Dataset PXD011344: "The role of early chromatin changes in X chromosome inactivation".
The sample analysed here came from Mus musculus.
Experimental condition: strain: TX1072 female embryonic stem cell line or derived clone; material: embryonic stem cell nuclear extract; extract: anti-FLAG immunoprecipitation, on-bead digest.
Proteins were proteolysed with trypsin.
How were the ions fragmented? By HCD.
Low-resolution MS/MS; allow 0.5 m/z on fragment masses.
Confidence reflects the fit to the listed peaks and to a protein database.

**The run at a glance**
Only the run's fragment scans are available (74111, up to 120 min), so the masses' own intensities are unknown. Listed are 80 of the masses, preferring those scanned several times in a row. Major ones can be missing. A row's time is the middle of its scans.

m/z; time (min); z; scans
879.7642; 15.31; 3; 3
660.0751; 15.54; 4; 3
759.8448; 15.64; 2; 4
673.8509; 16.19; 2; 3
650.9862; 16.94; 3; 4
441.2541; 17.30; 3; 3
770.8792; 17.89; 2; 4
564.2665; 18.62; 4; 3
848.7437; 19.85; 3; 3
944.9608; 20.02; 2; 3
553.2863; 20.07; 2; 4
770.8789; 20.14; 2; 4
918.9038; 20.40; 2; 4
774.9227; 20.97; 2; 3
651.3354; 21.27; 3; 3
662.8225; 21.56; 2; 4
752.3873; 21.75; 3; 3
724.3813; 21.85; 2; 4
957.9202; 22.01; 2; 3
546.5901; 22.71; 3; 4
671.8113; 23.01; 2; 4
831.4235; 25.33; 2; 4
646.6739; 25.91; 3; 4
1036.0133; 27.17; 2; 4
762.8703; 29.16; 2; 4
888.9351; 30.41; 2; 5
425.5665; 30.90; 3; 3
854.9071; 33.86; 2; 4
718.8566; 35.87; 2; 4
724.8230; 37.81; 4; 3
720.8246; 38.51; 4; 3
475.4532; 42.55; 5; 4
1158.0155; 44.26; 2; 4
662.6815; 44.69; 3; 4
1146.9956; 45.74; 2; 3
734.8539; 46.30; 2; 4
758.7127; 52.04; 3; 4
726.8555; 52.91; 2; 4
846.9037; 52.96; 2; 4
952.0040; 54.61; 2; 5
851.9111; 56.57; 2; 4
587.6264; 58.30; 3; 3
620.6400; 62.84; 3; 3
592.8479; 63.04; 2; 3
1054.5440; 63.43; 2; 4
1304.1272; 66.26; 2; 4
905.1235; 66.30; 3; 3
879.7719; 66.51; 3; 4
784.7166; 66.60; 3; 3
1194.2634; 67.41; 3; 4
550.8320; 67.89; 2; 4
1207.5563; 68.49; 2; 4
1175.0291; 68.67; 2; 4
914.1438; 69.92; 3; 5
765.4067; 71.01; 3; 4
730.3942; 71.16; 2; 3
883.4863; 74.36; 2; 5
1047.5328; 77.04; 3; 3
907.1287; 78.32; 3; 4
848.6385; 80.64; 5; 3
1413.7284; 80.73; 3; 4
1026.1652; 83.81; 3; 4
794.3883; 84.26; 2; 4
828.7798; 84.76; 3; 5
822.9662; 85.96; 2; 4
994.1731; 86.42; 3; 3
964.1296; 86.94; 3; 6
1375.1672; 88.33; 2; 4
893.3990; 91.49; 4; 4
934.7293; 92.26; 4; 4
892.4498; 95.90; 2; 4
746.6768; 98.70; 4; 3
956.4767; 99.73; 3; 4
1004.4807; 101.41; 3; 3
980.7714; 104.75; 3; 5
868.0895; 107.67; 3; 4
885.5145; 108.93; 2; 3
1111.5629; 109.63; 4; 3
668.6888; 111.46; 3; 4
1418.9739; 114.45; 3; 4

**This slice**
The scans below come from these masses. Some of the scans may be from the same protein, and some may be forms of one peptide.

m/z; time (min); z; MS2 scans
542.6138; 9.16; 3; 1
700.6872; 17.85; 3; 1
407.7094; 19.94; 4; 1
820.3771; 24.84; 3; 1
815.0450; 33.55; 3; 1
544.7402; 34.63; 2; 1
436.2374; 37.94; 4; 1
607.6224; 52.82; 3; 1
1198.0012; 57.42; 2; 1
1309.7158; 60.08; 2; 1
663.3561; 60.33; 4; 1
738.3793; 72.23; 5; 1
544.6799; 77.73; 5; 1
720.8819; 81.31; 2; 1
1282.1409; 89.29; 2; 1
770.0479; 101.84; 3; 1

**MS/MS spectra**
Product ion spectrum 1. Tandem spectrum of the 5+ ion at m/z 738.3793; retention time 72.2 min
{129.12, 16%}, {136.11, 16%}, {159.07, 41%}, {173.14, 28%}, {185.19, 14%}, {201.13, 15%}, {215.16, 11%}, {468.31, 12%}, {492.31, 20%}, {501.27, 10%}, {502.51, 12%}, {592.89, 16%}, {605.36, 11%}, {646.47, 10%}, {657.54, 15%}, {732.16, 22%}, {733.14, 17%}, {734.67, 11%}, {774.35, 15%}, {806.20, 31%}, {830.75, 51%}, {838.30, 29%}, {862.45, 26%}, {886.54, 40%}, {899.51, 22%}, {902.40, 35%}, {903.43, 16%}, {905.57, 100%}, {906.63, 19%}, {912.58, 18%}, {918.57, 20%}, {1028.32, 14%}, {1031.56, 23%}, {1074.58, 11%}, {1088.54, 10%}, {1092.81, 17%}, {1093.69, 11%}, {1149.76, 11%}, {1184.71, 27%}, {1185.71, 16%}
Identified fragments: {"902.40": "y8", "1088.54": "y9", "657.54": "y11^2", "1028.32": "y18^2", "1092.81": "y19^2", "1184.71": "y21^2", "838.30": "y23^3", "886.54": "y25^3", "905.57": "y26^3", "1074.58": "y31^3", "185.19": "b2", "468.31": "b4", "862.45": "b8", "129.12": "y1-H2O", "159.07": "imm. W", "903.43": "y8 isotope"}
Possible identities:
1) IAWPPPAELGGSGSALEEGIKVSKPKWPPEDDVCK (0.90)

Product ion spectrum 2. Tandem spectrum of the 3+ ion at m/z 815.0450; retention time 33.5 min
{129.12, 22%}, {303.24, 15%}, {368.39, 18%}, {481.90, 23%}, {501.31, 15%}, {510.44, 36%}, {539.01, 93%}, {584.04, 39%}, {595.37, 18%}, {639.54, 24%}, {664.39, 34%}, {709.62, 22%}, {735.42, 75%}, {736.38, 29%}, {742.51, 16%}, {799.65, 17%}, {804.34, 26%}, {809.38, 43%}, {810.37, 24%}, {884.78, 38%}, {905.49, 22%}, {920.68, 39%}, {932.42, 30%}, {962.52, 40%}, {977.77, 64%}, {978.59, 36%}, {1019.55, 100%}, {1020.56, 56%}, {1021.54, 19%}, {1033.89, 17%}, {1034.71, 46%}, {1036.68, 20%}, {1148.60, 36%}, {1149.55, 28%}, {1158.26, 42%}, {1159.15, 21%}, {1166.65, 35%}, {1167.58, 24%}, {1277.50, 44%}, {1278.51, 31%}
Identified fragments: {"303.24": "y2", "664.39": "y5", "735.42": "y6", "368.39": "y6^2", "905.49": "y8", "962.52": "y9", "481.90": "y9^2", "1019.55": "y10", "1166.65": "y11", "584.04": "y11^2", "884.78": "y16^2", "1036.68": "y19^2", "1158.26": "y21^2", "804.34": "b7", "932.42": "b8", "1148.60": "b10", "1277.50": "b11", "129.12": "y1-H2O", "501.31": "b9-H2O^2 or y10-H2O^2", "510.44": "b9^2 or y10^2", "639.54": "b11^2 or y12-H2O^2", "809.38": "p-H2O^3", "736.38": "y6 isotope", "1020.56": "y10 isotope", "1149.55": "b10 isotope", "1167.58": "y11 isotope", "1278.51": "b11 isotope"}
Possible identities:
1) KGWSESEQSEEFGGGIATMERK (0.99)

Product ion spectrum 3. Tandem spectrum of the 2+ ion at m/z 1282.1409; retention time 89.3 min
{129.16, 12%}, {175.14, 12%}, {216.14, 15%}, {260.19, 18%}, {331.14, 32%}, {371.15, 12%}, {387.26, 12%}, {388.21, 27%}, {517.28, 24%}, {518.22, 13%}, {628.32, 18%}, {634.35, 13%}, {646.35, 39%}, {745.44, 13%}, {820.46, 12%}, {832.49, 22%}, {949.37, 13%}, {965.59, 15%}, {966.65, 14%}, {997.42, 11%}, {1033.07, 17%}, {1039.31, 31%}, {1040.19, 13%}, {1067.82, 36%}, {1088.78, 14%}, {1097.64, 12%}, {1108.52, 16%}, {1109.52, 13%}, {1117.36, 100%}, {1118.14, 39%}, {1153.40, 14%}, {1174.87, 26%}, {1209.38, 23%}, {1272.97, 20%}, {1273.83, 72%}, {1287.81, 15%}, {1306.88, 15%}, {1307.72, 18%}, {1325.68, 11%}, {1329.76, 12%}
Identified fragments: {"260.19": "y2", "388.21": "y3", "517.28": "y4", "646.35": "y5", "745.44": "y6", "832.49": "y7", "1329.76": "y11", "965.59": "y16^2", "1039.31": "y17^2", "1067.82": "y18^2", "1117.36": "y19^2", "1174.87": "y20^2", "216.14": "b2", "331.14": "b3", "634.35": "b6", "820.46": "b7", "949.37": "b8", "129.16": "y1-H2O", "371.15": "y3-NH3", "628.32": "y5-H2O", "1272.97": "p-H2O^2"}
Possible identities:
1) SQDVGFWEGEVVRELSVEEQIK (0.99)

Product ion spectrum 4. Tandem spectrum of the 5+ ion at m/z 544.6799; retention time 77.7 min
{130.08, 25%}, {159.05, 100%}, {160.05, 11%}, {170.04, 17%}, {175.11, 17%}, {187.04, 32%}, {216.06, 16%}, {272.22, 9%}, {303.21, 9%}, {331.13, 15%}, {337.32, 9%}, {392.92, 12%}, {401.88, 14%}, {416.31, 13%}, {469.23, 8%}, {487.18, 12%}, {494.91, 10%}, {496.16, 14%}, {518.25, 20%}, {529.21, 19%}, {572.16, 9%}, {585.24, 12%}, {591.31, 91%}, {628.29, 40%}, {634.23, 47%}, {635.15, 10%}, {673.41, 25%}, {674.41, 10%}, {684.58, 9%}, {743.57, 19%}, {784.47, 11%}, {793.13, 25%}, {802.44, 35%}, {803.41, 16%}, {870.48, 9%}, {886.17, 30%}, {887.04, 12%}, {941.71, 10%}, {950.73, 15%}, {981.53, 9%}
Relative to scan 3, the neutral mass is about 156.10 Da heavier. Recurring here: that scan's b2 and b3. Shifted by that mass: that scan's y2 to 416.31 (y3 here), y4 to 673.41 (y5 here), y5 to 802.44 (y6 here).
Identified fragments: {"175.11": "y1", "303.21": "y2", "416.31": "y3", "673.41": "y5", "337.32": "y5^2", "802.44": "y6", "401.88": "y6^2", "494.91": "y8^2", "743.57": "y12^2", "496.16": "y12^3", "793.13": "y13^2", "529.21": "y13^3", "572.16": "y14^3", "886.17": "y15^2", "591.31": "y15^3", "216.06": "b2", "331.13": "b3", "487.18": "b5", "469.23": "b5-H2O", "634.23": "b6 or y16^3", "950.73": "y16^2 or b17-H2O^2", "159.05": "imm. W", "674.41": "y5 isotope", "803.41": "y6 isotope"}
Possible identities:
1) SQDVGFWEGEVVRELSVEEQIKR (0.99)

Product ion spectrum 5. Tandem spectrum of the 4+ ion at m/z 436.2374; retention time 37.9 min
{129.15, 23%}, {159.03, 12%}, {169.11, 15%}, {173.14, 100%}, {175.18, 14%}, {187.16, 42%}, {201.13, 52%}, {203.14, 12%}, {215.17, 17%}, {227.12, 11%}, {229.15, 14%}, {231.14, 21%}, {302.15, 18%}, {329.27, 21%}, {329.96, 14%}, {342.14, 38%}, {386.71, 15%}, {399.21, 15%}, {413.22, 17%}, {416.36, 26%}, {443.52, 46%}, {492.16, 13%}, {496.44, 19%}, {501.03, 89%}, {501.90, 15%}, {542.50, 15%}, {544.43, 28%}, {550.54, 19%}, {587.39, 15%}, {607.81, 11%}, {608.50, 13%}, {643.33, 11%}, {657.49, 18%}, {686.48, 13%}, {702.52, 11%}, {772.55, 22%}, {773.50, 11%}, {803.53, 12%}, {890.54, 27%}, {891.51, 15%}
Identified fragments: {"175.18": "y1", "416.36": "y3", "544.43": "y4", "657.49": "y5", "329.27": "y5^2", "772.55": "y6", "443.52": "y7^2", "501.03": "y8^2", "550.54": "y9^2", "607.81": "y10^2", "231.14": "b2", "302.15": "b3", "399.21": "b4", "643.33": "b6", "203.14": "a2", "773.50": "y6 isotope"}
Possible identities:
1) TEAPEDVDLDLKKLR (0.99)

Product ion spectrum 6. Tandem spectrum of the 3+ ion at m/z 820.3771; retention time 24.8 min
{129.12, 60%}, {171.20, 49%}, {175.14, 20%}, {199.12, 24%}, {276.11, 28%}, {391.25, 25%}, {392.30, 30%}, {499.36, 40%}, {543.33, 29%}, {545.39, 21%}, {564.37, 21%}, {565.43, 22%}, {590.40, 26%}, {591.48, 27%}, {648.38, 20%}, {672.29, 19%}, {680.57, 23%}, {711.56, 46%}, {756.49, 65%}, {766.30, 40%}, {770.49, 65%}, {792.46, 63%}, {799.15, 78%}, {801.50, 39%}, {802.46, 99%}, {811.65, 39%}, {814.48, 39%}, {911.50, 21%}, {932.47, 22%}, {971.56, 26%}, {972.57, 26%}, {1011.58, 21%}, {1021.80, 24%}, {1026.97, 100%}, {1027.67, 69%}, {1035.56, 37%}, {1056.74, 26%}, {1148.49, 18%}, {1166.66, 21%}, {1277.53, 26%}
Compared with scan 2, the neutral mass is about 16.00 Da heavier. Recurring here: that scan's b8, b10 and b11. Shifted by that mass: scan 2's y5 to 680.57, y10 to 1035.56.
Identified fragments: {"680.57": "y5", "1035.56": "y10", "932.47": "b8", "1148.49": "b10", "1277.53": "b11", "129.12": "y1-H2O", "814.48": "p-H2O^3"}
Possible identities:
1) KGWSESEQSEEFGGGIATM(ox)ERK (0.60)

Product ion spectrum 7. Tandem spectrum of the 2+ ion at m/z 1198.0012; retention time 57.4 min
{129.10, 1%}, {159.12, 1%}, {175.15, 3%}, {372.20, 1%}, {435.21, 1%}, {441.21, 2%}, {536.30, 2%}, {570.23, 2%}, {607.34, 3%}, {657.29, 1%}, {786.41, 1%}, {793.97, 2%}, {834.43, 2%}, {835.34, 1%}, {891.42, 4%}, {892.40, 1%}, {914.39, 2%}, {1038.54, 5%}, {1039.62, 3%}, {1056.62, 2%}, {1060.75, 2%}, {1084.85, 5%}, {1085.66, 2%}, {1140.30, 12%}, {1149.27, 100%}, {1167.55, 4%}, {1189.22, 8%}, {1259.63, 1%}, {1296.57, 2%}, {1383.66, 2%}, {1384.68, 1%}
Identified fragments: {"175.15": "y1", "435.21": "y3", "536.30": "y4", "607.34": "y5", "834.43": "y8", "891.42": "y9", "1038.54": "y10", "1167.55": "y11", "1383.66": "y13", "372.20": "b3", "1084.85": "y20-H3PO4^2", "441.21": "b4-H3PO4", "570.23": "b5-H3PO4", "657.29": "b6-H3PO4", "786.41": "b7-H3PO4", "914.39": "b8-H3PO4", "1259.63": "b11-H3PO4", "1149.27": "p-H3PO4^2", "1189.22": "p-H2O^2", "159.12": "imm. W", "835.34": "y8 isotope", "892.40": "y9 isotope", "1039.62": "y10 isotope", "1384.68": "y13 isotope"}
Possible identities:
1) KGWS(ph)ESEQSEEFGGGIATMER (0.55)
2) KGWSES(ph)EQSEEFGGGIATMER (0.40)

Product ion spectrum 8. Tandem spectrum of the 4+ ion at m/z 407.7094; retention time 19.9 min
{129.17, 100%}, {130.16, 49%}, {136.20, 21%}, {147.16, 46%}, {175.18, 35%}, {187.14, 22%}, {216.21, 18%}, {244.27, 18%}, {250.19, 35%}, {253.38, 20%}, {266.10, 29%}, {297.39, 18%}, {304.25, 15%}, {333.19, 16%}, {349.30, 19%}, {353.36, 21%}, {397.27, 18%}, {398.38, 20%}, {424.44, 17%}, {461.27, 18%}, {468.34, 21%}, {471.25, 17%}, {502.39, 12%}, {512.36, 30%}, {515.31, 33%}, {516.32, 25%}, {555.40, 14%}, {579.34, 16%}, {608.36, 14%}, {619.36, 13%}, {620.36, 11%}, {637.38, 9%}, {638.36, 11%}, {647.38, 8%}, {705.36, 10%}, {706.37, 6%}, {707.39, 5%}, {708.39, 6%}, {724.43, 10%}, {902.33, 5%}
Identified fragments: {"147.16": "y1", "250.19": "y2", "349.30": "y3", "175.18": "y3^2", "579.34": "y5", "708.39": "y6", "902.33": "y8", "187.14": "b2", "129.17": "y1-H2O", "512.36": "a5"}
Possible identities:
1) VSKPKWPPEDDVCK (0.99)

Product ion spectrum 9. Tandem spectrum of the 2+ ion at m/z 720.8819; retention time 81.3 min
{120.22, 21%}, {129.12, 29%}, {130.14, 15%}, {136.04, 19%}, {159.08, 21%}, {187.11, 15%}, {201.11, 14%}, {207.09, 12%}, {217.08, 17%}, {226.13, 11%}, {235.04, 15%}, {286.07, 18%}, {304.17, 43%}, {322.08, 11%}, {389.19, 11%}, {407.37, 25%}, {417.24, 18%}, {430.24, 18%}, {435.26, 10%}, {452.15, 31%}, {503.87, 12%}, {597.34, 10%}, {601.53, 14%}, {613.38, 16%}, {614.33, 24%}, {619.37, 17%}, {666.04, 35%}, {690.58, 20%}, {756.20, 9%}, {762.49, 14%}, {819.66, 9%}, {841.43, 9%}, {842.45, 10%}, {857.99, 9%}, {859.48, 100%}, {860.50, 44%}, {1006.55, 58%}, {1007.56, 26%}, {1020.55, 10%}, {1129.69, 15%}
Identified fragments: {"762.49": "y7", "859.48": "y8", "1006.55": "y9", "503.87": "y9^2", "235.04": "b2", "322.08": "b3", "435.26": "b4", "129.12": "y1-H2O", "841.43": "y8-H2O", "842.45": "y8-NH3", "217.08": "b2-H2O", "304.17": "b3-H2O", "417.24": "b4-H2O", "207.09": "a2", "407.37": "a4", "430.24": "y4-H2O or y8^2", "860.50": "y8 isotope", "1007.56": "y9 isotope"}
Possible identities:
1) FSSIFPSLNMAVK (0.90)

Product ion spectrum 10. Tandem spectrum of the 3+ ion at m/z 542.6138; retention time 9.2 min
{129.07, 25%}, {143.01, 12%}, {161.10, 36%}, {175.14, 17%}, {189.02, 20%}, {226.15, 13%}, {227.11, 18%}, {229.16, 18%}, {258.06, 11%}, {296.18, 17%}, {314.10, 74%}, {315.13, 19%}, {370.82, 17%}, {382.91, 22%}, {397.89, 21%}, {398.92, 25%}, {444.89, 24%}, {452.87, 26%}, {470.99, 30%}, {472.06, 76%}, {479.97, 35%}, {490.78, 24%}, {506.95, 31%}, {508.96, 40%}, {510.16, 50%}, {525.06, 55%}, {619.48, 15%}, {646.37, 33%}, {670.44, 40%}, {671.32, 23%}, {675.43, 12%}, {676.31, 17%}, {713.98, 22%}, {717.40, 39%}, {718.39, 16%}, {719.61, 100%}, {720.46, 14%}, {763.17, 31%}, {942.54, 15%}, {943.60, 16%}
Identified fragments: {"175.14": "y1", "646.37": "y6", "717.40": "y7", "942.54": "y9", "370.82": "y10^3", "619.48": "y11^2", "676.31": "y12^2", "719.61": "y13^2", "479.97": "y13^3", "763.17": "y14^2", "508.96": "y14^3", "189.02": "b2", "490.78": "b9^2", "713.98": "y14-H3PO4^2", "258.06": "b3-H2O", "161.10": "a2", "472.06": "y9^2 or y4", "510.16": "p-H3PO4^3", "718.39": "y7 isotope"}
Possible identities:
1) TSSIKS(ph)PKASSPSLR (0.95)

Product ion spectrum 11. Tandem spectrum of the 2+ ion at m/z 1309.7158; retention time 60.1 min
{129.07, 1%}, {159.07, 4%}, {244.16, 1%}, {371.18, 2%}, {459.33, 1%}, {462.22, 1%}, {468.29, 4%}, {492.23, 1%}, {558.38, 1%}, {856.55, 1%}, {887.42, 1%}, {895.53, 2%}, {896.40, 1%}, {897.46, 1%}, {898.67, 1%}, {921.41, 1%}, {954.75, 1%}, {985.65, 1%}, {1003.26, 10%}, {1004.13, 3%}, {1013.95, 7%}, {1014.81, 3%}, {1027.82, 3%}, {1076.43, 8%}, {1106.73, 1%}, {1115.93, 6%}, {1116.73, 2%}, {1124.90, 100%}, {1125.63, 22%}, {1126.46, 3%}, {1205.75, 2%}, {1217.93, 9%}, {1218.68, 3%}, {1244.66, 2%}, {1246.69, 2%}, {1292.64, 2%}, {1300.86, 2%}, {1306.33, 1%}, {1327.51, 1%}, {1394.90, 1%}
Identified fragments: {"244.16": "y2", "459.33": "y4", "558.38": "y5", "856.55": "y8", "985.65": "y9", "1027.82": "y21^2", "1076.43": "y22^2", "1124.90": "y23^2", "1217.93": "y24^2", "468.29": "b4", "159.07": "imm. W"}
Possible identities:
1) IAWPPPAELGGSGSALEEGIKVSKPK (0.90)

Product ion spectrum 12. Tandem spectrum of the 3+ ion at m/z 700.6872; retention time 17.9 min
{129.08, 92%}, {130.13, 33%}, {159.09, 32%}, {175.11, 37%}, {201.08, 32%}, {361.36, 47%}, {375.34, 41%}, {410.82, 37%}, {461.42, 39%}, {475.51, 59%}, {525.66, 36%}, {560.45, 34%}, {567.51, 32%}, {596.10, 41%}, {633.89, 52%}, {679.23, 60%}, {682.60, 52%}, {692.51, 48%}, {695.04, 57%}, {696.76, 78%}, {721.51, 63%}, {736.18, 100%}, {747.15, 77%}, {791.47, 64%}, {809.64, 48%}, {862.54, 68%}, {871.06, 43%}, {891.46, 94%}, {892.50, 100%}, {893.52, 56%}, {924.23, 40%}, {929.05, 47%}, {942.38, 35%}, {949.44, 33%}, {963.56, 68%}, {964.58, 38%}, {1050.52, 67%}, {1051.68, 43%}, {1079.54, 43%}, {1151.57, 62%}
Identified fragments: {"791.47": "y7", "892.50": "y8", "963.56": "y9", "1151.57": "y11", "375.34": "b7^2", "410.82": "b8^2", "949.44": "b9", "475.51": "b9^2", "129.08": "y1-H2O", "525.66": "y10^2 or b10^2", "1050.52": "y10 or b10", "695.04": "p-H2O^3", "893.52": "y8 isotope", "964.58": "y9 isotope"}
Possible identities:
1) HKESPAVAETSATSEDLSLK (0.90)

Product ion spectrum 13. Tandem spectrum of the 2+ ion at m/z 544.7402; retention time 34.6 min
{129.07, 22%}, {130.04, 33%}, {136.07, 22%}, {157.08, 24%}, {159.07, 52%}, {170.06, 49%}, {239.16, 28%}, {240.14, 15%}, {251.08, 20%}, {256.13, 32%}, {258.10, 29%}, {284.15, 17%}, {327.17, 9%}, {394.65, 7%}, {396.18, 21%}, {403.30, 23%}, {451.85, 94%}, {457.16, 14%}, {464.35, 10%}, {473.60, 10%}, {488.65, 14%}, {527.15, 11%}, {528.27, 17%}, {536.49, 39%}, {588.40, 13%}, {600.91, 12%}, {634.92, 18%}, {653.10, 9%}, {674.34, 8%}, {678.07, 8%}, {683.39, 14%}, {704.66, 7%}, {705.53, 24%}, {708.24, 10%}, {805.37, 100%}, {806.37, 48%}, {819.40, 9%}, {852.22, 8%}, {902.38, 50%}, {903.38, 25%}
Identified fragments: {"464.35": "y4", "708.24": "y6", "805.37": "y7", "403.30": "y7^2", "902.38": "y8", "451.85": "y8^2", "284.15": "b2", "129.07": "y1-H2O", "256.13": "a2", "806.37": "y7 isotope", "903.38": "y8 isotope"}
Possible identities:
1) WPPEDDVCK (0.99)

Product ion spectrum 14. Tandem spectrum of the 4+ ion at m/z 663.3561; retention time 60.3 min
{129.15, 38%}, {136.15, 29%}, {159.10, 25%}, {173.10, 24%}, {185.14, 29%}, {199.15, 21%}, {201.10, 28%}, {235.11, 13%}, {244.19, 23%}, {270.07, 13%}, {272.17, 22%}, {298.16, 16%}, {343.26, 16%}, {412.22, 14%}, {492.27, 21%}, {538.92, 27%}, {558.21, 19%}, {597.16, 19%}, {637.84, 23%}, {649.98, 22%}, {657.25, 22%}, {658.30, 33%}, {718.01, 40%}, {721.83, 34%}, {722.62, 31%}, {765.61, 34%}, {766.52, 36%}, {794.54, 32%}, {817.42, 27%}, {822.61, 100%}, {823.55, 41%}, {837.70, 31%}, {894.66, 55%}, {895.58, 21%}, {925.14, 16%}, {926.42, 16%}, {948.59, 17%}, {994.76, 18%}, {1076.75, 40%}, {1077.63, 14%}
Identified fragments: {"244.19": "y2", "649.98": "y12^2", "721.83": "y14^2", "822.61": "y17^2", "718.01": "y22^3", "185.14": "b2", "597.16": "b5", "894.66": "b8", "926.42": "b19^2", "129.15": "y1-H2O", "558.21": "y10^2 or y5", "765.61": "y15^2 or b7", "895.58": "b8 isotope"}
Possible identities:
1) IAW(diox)PPPAELGGSGSALEEGIKVSKPK (0.30)

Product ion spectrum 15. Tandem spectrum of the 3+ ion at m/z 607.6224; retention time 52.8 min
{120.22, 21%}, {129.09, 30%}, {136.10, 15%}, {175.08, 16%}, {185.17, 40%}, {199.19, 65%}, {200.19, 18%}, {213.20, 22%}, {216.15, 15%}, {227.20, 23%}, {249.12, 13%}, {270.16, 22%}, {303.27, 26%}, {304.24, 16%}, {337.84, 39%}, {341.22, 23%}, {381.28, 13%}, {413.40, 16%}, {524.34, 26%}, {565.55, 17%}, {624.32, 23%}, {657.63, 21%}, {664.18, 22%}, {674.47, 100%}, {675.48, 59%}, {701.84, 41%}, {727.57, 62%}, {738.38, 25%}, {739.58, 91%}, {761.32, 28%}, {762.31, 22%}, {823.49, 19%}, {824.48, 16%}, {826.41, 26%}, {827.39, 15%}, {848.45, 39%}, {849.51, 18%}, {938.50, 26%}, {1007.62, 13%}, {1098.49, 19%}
Identified fragments: {"674.47": "y6", "337.84": "y6^2", "761.32": "y7", "381.28": "y7^2", "848.45": "y8", "1098.49": "y10", "216.15": "b2", "624.32": "b6", "826.41": "b8", "129.09": "y1-H2O", "199.19": "b2-NH3", "120.22": "imm. F", "827.39": "b8 isotope", "849.51": "y8 isotope"}
Possible identities:
1) SKGFGFVCFSSPEEATK (0.90)

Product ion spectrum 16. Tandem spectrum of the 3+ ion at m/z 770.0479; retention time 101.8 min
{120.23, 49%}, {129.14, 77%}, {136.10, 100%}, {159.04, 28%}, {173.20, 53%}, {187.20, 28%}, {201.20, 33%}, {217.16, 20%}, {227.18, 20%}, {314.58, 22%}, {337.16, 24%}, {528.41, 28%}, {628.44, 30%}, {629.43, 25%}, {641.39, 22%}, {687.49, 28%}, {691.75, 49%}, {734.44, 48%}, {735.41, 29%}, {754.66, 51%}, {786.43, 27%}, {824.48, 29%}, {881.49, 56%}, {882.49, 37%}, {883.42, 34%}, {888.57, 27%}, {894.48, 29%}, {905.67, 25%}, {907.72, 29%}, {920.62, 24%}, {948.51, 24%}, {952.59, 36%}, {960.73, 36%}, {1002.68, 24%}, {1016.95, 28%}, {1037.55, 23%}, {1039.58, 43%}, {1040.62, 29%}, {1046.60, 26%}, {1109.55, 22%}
Identified fragments: {"337.16": "y3", "734.44": "y7", "881.49": "y8", "952.59": "y9", "1039.58": "y10", "201.20": "b2", "129.14": "y1-H2O", "888.57": "b8-NH3", "920.62": "b17-H2O^2", "173.20": "a2", "120.23": "imm. F", "136.10": "imm. Y", "735.41": "y7 isotope", "882.49": "y8 isotope", "1040.62": "y10 isotope"}
Possible identities:
1) SIDNKALYDTFSAFGNILSCK at M+1 (0.90)

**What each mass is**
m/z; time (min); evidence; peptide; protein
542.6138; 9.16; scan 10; TSSIKS(ph)PKASSPSLR; Lima1
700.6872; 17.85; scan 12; HKESPAVAETSATSEDLSLK; Nsd1
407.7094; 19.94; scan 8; VSKPKWPPEDDVCK; Lima1
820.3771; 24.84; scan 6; KGWSESEQSEEFGGGIATM(ox)ERK (uncertain); Lima1, if the peptide is right
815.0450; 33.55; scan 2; KGWSESEQSEEFGGGIATMERK; Lima1
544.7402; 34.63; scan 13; WPPEDDVCK; Lima1
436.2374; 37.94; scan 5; TEAPEDVDLDLKKLR; Lima1
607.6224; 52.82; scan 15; SKGFGFVCFSSPEEATK; Pabpc1 (or a close relative)
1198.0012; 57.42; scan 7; KGWS(ph)ESEQSEEFGGGIATMER (site uncertain); Lima1
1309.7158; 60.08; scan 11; IAWPPPAELGGSGSALEEGIKVSKPK; Lima1
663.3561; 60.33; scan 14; IAW(diox)PPPAELGGSGSALEEGIKVSKPK (only a guess); Lima1, if the peptide is right
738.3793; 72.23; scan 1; IAWPPPAELGGSGSALEEGIKVSKPKWPPEDDVCK; Lima1
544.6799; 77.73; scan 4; SQDVGFWEGEVVRELSVEEQIKR; Lima1
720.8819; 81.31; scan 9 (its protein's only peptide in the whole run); FSSIFPSLNMAVK; Bin3 (rests on one peptide)
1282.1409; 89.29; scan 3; SQDVGFWEGEVVRELSVEEQIK; Lima1
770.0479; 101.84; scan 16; SIDNKALYDTFSAFGNILSCK at M+1; Pabpc1

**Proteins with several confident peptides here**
- Scans 1, 2, 3, 4, 5, 7, 8, 10, 11 and 13: 10 peptides of LIM domain and actin-binding protein 1 (Lima1, Q9ERG0). These scans cover residues 528-577, 597-633 and 720-742 of its 753 residues. Scans 6 and 14 may belong here too.
- Scans 15 and 16: 2 peptides of Polyadenylate-binding protein 1 (Pabpc1, P29341). These scans cover residues 109-129 and 332-348 of its 636 residues. 1 of the peptides could also come from a close relative.